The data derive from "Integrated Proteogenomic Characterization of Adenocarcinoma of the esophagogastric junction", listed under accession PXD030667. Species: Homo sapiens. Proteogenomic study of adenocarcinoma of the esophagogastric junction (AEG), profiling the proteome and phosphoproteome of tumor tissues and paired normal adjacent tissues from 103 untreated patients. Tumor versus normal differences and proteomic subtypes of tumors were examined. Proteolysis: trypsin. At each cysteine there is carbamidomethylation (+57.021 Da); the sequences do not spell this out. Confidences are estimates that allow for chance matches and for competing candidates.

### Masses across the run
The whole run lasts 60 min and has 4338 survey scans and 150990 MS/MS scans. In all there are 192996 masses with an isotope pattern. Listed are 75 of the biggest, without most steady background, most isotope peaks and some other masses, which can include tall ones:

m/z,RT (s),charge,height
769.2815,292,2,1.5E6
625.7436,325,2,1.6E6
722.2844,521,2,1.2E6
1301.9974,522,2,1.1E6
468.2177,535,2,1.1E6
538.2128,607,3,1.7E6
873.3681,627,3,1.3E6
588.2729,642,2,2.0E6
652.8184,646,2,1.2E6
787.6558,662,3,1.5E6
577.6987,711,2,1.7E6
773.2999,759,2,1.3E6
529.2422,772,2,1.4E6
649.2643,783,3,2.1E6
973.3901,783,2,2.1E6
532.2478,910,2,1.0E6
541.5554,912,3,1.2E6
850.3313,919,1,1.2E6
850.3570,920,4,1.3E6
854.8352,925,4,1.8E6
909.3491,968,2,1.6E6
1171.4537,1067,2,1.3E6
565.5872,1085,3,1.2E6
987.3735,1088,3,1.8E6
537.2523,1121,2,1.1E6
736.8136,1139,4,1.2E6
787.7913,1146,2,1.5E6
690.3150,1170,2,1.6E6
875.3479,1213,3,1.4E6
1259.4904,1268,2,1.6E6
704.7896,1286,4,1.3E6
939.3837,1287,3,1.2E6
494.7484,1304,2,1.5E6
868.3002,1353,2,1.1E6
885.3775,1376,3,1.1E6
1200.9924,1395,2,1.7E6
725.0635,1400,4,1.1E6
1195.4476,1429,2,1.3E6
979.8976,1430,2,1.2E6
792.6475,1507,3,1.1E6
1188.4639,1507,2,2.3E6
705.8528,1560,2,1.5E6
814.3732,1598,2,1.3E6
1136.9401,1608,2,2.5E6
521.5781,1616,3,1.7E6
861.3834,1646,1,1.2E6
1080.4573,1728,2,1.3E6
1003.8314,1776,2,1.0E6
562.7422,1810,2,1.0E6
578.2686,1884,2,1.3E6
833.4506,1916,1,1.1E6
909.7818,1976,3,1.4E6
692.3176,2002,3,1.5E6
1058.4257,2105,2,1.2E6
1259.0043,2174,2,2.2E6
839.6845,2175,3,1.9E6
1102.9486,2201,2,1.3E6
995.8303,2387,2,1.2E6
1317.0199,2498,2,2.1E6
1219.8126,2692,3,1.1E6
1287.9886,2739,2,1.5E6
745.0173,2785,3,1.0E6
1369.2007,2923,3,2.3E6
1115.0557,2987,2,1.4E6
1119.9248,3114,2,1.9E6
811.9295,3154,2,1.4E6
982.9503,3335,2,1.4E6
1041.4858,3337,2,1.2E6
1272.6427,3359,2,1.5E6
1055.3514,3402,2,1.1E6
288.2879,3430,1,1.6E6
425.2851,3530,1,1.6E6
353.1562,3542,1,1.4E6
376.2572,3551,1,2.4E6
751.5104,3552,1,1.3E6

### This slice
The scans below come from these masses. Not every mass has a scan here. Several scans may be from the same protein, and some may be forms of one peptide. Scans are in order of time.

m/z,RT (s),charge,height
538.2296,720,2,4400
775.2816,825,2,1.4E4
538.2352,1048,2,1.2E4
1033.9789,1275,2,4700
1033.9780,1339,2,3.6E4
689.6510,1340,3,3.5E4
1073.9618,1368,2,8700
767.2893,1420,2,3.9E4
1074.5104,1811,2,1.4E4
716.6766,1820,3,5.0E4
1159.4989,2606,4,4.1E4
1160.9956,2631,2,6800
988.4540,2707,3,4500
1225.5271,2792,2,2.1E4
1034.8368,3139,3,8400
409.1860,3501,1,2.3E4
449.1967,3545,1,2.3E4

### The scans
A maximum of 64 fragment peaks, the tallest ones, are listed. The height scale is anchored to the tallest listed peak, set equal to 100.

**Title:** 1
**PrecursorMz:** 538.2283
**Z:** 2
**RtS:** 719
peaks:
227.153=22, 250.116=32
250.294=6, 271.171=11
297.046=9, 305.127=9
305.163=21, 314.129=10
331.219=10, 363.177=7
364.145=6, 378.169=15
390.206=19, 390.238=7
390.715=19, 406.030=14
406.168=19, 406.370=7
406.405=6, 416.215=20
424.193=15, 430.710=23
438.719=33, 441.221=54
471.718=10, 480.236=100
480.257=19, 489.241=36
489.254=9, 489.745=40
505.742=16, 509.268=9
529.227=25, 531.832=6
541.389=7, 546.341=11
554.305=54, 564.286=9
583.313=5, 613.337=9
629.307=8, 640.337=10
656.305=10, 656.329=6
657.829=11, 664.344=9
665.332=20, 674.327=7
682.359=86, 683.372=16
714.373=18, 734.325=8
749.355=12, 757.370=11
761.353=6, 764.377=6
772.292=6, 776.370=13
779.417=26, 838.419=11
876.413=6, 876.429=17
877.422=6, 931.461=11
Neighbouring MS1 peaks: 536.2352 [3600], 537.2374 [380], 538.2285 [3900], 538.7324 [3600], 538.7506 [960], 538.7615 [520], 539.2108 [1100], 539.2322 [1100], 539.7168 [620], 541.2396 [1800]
Interpreted peaks: y3+ +HER (441.221), y4+ +L (554.305), y5+ +Q (682.359), y6+ +P (779.417), y6++ (390.206), b2+ +ES(ph) (297.046), b6+ (772.292), y3-NH3+ (424.193), y5-H2O+ (664.344), y5-NH3+ (665.332), b6-H3PO4+ (674.327), precursor-H3PO4++ (489.241), precursor-H2O++ (529.227), precursor-H3PO4++ isotope (489.745)
Top candidate: ES(ph)PQLHER
Estimated confidence: 0.99
Alternative assignments: none in contention

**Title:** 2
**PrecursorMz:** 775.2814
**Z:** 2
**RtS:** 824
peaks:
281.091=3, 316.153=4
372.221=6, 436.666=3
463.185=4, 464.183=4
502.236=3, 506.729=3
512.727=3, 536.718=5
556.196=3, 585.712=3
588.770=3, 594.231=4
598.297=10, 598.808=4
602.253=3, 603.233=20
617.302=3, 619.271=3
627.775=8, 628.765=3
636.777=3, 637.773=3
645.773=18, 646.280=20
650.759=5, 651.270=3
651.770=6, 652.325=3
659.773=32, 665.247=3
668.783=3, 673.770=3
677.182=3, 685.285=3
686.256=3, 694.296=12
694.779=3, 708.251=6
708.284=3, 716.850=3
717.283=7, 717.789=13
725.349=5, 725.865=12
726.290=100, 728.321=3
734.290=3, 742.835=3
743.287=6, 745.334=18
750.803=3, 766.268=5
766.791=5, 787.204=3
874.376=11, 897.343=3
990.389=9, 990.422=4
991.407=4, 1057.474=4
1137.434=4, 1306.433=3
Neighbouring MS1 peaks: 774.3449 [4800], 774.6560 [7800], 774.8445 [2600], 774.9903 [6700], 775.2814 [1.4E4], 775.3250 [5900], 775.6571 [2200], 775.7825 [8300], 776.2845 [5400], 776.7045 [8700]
Interpreted peaks: y10+ (1306.433), b3+ +DKK (372.221), b6+ +DEE (745.334), b7+ +E (874.376), y3-H3PO4+ (316.153), y4-H3PO4+ (463.185), y11-H3PO4++ (668.783), b6-NH3+ (728.321), b10-H3PO4++ (603.233), b11-H3PO4++ (659.773), precursor-H3PO4++ (726.290), precursor-CH4SO++ (743.287), precursor-H2O++ (766.268), int(S(ph)L) (281.091)
Top candidate: DKKDEEEDM(ox)S(ph)LD
Estimated confidence: 0.99
Alternative assignments: none in contention

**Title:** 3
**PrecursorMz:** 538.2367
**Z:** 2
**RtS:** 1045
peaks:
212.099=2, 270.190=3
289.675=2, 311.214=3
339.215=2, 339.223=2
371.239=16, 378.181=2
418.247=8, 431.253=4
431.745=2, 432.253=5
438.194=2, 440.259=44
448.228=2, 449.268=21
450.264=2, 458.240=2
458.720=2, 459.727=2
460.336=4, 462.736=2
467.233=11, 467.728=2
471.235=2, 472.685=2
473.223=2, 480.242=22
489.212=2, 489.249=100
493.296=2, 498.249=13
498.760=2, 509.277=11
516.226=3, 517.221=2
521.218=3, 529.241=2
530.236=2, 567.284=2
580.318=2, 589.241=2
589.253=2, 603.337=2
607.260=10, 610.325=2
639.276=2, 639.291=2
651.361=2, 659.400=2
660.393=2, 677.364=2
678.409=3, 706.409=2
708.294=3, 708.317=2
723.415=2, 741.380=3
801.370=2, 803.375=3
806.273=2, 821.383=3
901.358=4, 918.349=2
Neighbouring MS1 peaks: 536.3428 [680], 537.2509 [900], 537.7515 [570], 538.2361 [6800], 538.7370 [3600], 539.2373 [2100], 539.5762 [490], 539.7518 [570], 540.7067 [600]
Interpreted peaks: y3+ +PVR (371.239), y5+ +TS(ph) (639.291), y6+ +S(ph) (806.273), b2+ +RL (270.190), b7+ (901.358), y6-H3PO4+ (708.317), y7-H3PO4+ (821.383), b3-H3PO4+ (339.215), b4-H3PO4+ (440.259), b4-NH3+ (521.218), b5-H3PO4+ (607.260), b7-H3PO4+ (803.375), precursor-H3PO4++ (489.249), precursor-H2O++ (529.241)
Top candidate: RLS(ph)TS(ph)PVR
Estimated confidence: 0.80
Alternative assignments: RLST(ph)S(ph)PVR - 0.15
Positional isomers that this scan does not fully resolve.

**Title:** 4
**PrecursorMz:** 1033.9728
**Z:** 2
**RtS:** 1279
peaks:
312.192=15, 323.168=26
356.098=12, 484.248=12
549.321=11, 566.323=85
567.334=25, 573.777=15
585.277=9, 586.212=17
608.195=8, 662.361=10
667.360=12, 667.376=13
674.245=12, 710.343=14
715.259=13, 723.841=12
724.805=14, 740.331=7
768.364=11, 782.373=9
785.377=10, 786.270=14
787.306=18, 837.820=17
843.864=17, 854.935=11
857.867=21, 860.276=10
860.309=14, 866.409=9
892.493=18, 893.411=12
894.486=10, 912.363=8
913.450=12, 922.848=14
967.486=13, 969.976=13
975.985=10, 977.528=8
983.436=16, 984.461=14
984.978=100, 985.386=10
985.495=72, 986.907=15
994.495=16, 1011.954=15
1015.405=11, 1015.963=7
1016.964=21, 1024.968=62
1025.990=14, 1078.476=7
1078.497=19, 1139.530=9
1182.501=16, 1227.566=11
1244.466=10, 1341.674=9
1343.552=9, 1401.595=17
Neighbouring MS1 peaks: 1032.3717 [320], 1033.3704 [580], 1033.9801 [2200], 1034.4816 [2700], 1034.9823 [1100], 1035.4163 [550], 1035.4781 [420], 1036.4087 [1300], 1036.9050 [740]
Interpreted peaks: y5+ (566.323), y6+ +T (667.376), y9+ +PAG (892.493), b4+ (484.248), b6+ +PE (710.343), b13+ (1343.552), b9-H3PO4+ (893.411), precursor-H3PO4++ (984.978), precursor-H2O++ (1024.968), int(PPQ) (323.168)
Top candidate: ETPRPEGGS(ph)PSPAGTPPQPK
Estimated confidence: 0.50
Alternative assignments: ETPRPEGGSPS(ph)PAGTPPQPK - 0.40
Positional isomers that this scan does not fully resolve.

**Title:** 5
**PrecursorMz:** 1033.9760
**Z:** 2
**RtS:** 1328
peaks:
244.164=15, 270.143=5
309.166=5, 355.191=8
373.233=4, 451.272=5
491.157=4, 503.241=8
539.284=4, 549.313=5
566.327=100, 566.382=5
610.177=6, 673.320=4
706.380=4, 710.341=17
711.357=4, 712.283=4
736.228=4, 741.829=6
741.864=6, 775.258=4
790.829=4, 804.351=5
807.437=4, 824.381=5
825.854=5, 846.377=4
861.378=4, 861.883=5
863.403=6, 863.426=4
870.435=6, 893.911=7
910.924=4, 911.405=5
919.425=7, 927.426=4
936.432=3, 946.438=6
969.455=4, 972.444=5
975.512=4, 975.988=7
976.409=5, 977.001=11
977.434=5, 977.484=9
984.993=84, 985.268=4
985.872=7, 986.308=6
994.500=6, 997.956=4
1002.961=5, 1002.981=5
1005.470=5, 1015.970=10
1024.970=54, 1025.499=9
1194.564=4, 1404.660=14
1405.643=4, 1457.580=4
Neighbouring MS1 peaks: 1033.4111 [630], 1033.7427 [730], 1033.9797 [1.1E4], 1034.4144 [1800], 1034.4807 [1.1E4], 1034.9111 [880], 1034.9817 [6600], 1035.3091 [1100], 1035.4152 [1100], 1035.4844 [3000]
Interpreted peaks: y2+ +PK (244.164), y5+ +PPQ (566.327), y7+ +GT(ph) (804.351), y9+ +PA (972.444), y19++ (969.455), b6+ (710.341), b8+ +GG (824.381), b9+ +S (911.405), y3-NH3+ (355.191), y7-H3PO4+ (706.380), y17-NH3++ (861.883), b16-H2O++ (790.829), b18-H3PO4++ (863.403), precursor-H3PO4++ (984.993), precursor-H2O++ (1024.970)
Top candidate: ETPRPEGGSPSPAGT(ph)PPQPK
Estimated confidence: 0.85
Alternative assignments: none in contention

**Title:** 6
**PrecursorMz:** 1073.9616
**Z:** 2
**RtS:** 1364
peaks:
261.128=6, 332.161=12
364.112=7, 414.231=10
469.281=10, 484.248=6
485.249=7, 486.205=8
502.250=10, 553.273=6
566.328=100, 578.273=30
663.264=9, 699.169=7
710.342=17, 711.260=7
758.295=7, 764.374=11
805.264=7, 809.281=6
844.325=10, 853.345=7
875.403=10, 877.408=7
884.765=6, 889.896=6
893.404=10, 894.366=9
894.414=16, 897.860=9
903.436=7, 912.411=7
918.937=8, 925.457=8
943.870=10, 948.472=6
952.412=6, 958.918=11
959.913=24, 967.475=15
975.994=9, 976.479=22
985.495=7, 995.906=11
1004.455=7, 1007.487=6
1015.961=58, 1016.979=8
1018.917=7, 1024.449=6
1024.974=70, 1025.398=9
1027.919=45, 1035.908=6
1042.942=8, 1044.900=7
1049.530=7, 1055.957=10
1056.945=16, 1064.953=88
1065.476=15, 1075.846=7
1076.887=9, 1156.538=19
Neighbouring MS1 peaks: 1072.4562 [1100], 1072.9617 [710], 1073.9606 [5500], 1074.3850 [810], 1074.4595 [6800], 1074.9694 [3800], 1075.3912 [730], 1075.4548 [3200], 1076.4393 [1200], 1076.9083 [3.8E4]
Interpreted peaks: y4+ (469.281), y5+ +P (566.328), y8+ +AGT(ph) (875.403), y11+ +PSP (1156.538), y18++ (958.918), b4+ (484.248), b6+ +PE (710.342), b9-H3PO4+ (893.404), b18-NH3++ (943.870), precursor-H3PO4++ (1024.974), precursor-H2O++ (1064.953)
Top candidate: ETPRPEGGS(ph)PSPAGT(ph)PPQPK
Estimated confidence: 0.75
Alternative assignments: ETPRPEGGS(ph)PS(ph)PAGTPPQPK - 0.15
Positional isomers that this scan does not fully resolve.

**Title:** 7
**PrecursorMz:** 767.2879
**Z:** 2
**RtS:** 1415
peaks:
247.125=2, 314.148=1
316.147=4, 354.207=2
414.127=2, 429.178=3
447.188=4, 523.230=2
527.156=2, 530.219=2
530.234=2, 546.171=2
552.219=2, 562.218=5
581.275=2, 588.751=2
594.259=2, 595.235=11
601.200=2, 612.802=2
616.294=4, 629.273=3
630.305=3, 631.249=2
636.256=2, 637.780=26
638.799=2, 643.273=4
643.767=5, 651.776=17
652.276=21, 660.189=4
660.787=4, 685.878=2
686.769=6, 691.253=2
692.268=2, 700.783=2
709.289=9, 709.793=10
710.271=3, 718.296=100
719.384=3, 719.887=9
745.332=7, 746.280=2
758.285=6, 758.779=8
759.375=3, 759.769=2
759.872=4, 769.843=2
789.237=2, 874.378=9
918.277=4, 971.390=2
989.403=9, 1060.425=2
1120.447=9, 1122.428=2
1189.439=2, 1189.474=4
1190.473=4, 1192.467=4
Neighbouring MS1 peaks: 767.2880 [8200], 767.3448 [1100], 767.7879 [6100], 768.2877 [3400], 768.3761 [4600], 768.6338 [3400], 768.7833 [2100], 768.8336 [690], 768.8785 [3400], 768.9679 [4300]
Interpreted peaks: y2+ +LD (247.125), y3+ +S(ph) (414.127), y5+ +DM (660.189), y6+ +E (789.237), y7+ +E (918.277), b5+ (616.294), b6+ +E (745.332), b7+ +E (874.378), b8+ +D (989.403), b9+ +M (1120.447), y3-H3PO4+ (316.147), y4-H3PO4+ (447.188), y4-H2O+ (527.156), y5-H3PO4+ (562.218), y6-H3PO4+ (691.253), y10-H3PO4+ (1192.467), y11-H3PO4++ (660.787), b3-H2O+ (354.207), b7-NH3++ (429.178), b8-H2O+ (971.390), b9-NH3++ (552.219), b10-H3PO4+ (1189.474), b10-H3PO4++ (595.235), b11-H3PO4++ (651.776), precursor-H3PO4++ (718.296), precursor-H2O++ (758.285), precursor-NH3++ (758.779), b11-H3PO4++ isotope (652.276), b10-H3PO4+ isotope (1190.473)
Top candidate: DKKDEEEDMS(ph)LD
Estimated confidence: 0.99
Alternative assignments: none in contention

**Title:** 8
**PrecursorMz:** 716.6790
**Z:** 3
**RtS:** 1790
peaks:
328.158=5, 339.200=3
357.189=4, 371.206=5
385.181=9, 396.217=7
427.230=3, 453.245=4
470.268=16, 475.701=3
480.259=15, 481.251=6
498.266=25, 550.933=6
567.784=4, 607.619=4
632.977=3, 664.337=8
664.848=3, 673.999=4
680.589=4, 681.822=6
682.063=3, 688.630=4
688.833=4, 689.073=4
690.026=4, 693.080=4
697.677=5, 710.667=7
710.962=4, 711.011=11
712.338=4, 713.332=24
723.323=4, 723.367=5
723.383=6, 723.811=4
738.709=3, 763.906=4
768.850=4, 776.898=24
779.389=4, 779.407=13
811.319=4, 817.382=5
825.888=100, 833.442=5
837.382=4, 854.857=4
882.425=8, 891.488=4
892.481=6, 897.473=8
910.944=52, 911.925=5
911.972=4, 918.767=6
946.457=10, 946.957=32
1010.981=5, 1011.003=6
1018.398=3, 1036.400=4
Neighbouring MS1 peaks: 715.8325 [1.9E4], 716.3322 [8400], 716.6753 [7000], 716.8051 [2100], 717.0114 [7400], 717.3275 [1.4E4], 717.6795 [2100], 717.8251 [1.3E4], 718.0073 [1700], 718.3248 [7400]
Interpreted peaks: y6+ (779.407), y11++ (713.332), y13++ +PQ (825.888), y14++ +L (882.425), y15++ +G (910.944), y16++ +A (946.457), y19+++ +AGA (697.677), b5+ (328.158), b6+ +G (385.181), b7+ +L (498.266), b9+ +PQ (723.383), y11-H3PO4++ (664.337), y12-NH3++ (768.850), y13-H3PO4++ (776.898), y13-NH3++ (817.382), y14-H3PO4++ (833.442), y16-H3PO4++ (897.473), b7-H2O+ (480.259), a6+ (357.189), a7+ (470.268), precursor-H2O+++ (710.667), precursor-NH3+++ (711.011), int(LPQ) (339.200)
Top candidate: GAGAAGLPQPPRES(ph)PQLHER
Estimated confidence: 0.90
Alternative assignments: none in contention

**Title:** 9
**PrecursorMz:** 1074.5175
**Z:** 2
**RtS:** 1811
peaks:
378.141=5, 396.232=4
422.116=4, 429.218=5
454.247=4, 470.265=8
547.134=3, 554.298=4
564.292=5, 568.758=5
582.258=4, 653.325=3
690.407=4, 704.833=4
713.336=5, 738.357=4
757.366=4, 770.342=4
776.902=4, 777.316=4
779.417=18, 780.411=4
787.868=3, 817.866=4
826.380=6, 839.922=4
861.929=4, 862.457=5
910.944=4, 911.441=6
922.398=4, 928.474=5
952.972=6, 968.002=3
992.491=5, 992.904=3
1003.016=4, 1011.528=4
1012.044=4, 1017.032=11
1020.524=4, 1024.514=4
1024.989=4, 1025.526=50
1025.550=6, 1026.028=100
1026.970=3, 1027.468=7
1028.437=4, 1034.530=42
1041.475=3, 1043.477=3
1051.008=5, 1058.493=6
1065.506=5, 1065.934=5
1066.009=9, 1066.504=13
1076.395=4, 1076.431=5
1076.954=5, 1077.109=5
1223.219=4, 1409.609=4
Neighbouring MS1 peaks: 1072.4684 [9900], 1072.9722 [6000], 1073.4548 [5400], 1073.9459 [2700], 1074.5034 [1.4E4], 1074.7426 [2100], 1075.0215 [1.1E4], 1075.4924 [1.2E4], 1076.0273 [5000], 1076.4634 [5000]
The same neutral mass as scan 8, in a different charge state and at about the same time. Recurring here: that scan's y6+, y11++ and y15++.
Interpreted peaks: y4+ (554.298), y6+ +PQ (779.417), y11++ (713.336), y15++ (910.944), y11-NH3++ (704.833), y13-H3PO4++ (776.902), precursor-H3PO4++ (1025.526), precursor-H2O++ (1065.506), precursor-NH3++ (1066.009), y15++ isotope (911.441), precursor-H3PO4++ isotope (1026.028), precursor-NH3++ isotope (1066.504)
Top candidate: GAGAAGLPQPPRES(ph)PQLHER
Estimated confidence: 0.90
Alternative assignments: none in contention

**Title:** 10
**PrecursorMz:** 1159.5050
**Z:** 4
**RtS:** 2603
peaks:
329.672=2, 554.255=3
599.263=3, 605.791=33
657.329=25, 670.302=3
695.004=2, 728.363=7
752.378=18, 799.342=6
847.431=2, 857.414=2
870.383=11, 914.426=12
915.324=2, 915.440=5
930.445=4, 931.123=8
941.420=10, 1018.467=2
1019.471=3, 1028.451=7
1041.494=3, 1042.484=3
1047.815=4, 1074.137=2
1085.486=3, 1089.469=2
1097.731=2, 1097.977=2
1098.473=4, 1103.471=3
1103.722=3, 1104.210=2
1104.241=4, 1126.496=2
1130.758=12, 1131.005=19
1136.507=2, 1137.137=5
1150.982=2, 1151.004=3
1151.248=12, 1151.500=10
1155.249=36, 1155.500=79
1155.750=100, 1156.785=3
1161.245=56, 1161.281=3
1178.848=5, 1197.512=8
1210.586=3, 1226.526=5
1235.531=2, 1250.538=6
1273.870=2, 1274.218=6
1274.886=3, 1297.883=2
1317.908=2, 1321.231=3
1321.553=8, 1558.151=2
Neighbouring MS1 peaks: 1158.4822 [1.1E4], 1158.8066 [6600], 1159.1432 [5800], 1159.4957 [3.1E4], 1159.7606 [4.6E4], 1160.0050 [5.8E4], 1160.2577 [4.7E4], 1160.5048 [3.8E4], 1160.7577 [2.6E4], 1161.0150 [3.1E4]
Interpreted peaks: no ion series assigned
Top candidate: unassigned

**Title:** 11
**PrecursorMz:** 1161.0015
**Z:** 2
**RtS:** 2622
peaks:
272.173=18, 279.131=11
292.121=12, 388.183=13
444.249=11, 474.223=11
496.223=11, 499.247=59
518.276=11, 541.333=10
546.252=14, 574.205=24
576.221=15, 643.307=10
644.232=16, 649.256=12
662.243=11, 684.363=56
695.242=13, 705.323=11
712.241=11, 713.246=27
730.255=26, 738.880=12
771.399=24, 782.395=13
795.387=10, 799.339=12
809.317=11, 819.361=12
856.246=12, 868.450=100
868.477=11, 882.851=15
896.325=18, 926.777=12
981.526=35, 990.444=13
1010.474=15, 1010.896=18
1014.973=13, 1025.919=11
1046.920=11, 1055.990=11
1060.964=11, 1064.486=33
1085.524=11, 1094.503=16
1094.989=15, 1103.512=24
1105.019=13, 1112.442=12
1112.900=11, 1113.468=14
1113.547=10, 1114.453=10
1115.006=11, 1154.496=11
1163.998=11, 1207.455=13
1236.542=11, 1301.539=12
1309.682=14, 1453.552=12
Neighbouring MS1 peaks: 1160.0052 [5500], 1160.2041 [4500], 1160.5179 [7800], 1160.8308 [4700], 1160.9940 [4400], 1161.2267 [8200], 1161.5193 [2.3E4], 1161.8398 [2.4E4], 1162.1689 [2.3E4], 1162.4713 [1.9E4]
Interpreted peaks: y2+ +PR (272.173), y4+ +SD (474.223), y6+ +PL (684.363), y7+ +S (771.399), y8+ +P (868.450), y9+ +L (981.526), y13+ (1309.682), b7+ (574.205), b16+ (1453.552), y15-NH3++ (738.880), b9-H3PO4+ (730.255)
Top candidate: ADGGTGDSS(ph)PSPGSSLPSPLSDPR
Estimated confidence: 0.50
Alternative assignments: ADGGTGDSSPS(ph)PGSSLPSPLSDPR - 0.25; ADGGTGDS(ph)SPSPGSSLPSPLSDPR - 0.10
Positional isomers that this scan does not fully resolve.

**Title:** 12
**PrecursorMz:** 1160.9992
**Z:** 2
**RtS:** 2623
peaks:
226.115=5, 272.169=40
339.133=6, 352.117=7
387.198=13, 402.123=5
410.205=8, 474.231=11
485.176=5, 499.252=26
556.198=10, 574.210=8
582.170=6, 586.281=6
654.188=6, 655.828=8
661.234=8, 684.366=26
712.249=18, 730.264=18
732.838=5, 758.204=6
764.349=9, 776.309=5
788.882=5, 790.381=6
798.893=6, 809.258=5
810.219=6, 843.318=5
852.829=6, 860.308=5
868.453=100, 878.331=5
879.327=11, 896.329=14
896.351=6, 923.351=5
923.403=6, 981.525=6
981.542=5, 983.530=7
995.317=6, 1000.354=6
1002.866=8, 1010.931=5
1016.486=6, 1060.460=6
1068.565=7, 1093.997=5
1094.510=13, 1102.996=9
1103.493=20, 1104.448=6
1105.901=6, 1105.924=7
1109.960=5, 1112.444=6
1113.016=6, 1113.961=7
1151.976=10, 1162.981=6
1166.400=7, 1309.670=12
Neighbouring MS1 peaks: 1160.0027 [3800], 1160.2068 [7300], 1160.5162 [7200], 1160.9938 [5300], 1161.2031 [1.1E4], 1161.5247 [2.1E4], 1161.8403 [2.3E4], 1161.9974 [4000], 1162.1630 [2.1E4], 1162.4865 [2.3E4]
Interpreted peaks: y2+ +PR (272.169), y3+ +D (387.198), y4+ +S (474.231), y6+ +PL (684.366), y8+ +PS (868.453), y9+ +L (981.542), y10+ +S (1068.565), y13+ +PGS (1309.670), y20++ (1010.931), b7+ (574.210), b8+ +S (661.234), b13+ (1166.400), y18-NH3++ (923.403), b7-H2O+ (556.198), b9-H3PO4+ (730.264), b9-H2O+ (810.219), precursor-H2O++ (1151.976)
Top candidate: ADGGTGDSS(ph)PSPGSSLPSPLSDPR
Estimated confidence: 0.75
Alternative assignments: ADGGTGDSSPS(ph)PGSSLPSPLSDPR - 0.20; ADGGTGDS(ph)SPSPGSSLPSPLSDPR - 0.05
Positional isomers that this scan does not fully resolve.

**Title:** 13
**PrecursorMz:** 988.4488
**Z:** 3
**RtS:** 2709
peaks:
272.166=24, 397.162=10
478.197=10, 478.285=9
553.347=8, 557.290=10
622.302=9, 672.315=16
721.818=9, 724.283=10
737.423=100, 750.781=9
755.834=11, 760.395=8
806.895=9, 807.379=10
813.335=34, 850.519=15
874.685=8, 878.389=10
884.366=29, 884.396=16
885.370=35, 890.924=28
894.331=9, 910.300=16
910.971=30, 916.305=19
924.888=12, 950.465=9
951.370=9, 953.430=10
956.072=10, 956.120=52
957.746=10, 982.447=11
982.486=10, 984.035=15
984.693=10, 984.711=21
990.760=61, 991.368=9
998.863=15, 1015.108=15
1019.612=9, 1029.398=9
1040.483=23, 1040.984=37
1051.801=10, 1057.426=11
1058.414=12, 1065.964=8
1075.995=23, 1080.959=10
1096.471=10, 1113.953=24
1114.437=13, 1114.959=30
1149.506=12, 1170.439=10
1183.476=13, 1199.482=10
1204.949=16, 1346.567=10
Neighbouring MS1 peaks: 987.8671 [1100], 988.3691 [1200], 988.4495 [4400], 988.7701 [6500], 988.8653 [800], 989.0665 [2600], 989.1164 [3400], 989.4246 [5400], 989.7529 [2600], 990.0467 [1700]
Interpreted peaks: y2+ +PR (272.166), y5+ +PAI (553.347), y7+ +PS (737.423), y8+ +L (850.519), y16++ (806.895), y18++ +PA (890.924), y21++ +PDS (1040.483), y22++ +A (1075.995), b8+ (813.335), b9+ +A (884.366), b11+ +PD (1096.471), b12+ +S (1183.476), b22++ (1057.426), b23++ +L (1113.953), b28++ (1346.567), b15-H2O++ (750.781), precursor-H2O+++ (982.447), y21++ isotope (1040.984)
Top candidate: SEHSN(deam)GTVAPDSPAS(ph)PASDGPALPSPAIPR
Estimated confidence: 0.55
Alternative assignments: none in contention

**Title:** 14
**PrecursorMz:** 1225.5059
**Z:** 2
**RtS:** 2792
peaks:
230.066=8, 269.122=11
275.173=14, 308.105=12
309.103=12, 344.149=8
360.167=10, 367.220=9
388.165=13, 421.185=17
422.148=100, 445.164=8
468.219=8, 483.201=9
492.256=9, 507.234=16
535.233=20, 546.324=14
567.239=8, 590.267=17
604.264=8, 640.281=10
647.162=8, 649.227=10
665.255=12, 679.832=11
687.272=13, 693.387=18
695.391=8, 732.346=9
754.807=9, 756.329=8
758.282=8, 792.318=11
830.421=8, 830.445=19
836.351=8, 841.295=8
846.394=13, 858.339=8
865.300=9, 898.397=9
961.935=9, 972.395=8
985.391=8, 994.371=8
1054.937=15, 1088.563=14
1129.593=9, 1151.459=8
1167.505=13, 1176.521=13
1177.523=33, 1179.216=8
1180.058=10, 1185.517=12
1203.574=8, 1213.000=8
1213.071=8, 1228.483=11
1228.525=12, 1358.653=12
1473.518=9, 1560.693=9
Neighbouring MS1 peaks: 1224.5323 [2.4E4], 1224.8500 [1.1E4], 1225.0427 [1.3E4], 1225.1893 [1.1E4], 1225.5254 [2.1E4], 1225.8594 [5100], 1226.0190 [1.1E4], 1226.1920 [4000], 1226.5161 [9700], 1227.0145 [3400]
Interpreted peaks: no ion series assigned
Top candidate: not identified

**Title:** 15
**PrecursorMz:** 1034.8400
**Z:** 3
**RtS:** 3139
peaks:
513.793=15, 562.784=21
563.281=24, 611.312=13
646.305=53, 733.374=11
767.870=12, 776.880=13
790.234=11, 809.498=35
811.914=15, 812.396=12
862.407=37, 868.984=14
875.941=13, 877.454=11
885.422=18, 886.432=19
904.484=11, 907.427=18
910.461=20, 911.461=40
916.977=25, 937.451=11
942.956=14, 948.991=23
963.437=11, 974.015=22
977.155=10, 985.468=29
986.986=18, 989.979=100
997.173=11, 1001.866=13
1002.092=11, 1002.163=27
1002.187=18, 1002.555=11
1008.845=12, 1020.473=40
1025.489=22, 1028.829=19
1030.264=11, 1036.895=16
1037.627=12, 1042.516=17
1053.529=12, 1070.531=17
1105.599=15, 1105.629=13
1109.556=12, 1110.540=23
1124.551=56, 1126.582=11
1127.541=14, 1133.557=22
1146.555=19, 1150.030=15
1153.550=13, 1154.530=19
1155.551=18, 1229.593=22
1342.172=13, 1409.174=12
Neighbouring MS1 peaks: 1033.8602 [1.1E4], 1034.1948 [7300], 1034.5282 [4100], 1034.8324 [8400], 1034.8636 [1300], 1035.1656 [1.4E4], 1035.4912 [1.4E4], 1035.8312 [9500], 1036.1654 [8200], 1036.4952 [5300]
Interpreted peaks: no ion series assigned
Top candidate: unknown

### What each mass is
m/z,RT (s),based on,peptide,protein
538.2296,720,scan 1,ES(ph)PQLHER,JPH2
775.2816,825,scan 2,DKKDEEEDM(ox)S(ph)LD,ADRM1
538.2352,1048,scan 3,RLS(ph)TS(ph)PVR (site uncertain),EPB41L3
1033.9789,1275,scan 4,ETPRPEGGS(ph)PSPAGTPPQPK (site uncertain),JPH2
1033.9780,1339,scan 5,ETPRPEGGSPSPAGT(ph)PPQPK,JPH2
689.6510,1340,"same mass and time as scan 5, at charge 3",ETPRPEGGSPSPAGT(ph)PPQPK,JPH2
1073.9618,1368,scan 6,ETPRPEGGS(ph)PSPAGT(ph)PPQPK (site uncertain),JPH2
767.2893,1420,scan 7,DKKDEEEDMS(ph)LD,ADRM1
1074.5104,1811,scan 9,GAGAAGLPQPPRES(ph)PQLHER,JPH2
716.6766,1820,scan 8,GAGAAGLPQPPRES(ph)PQLHER,JPH2
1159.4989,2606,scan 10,unassigned,-
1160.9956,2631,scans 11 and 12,ADGGTGDSS(ph)PSPGSSLPSPLSDPR (site uncertain),BICD2
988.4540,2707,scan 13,SEHSN(deam)GTVAPDSPAS(ph)PASDGPALPSPAIPR (uncertain),"JPH2, if the peptide is right"
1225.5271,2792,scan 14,unassigned,-
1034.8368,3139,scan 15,unassigned,-
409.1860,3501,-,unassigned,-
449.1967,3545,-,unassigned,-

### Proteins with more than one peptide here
- Scans 1, 4, 5, 6, 8 and 9: 3 peptides of Junctophilin-2 (JPH2, Q9BR39). These scans cover residues 456-495 of its 696 residues. Scan 13 may belong here too.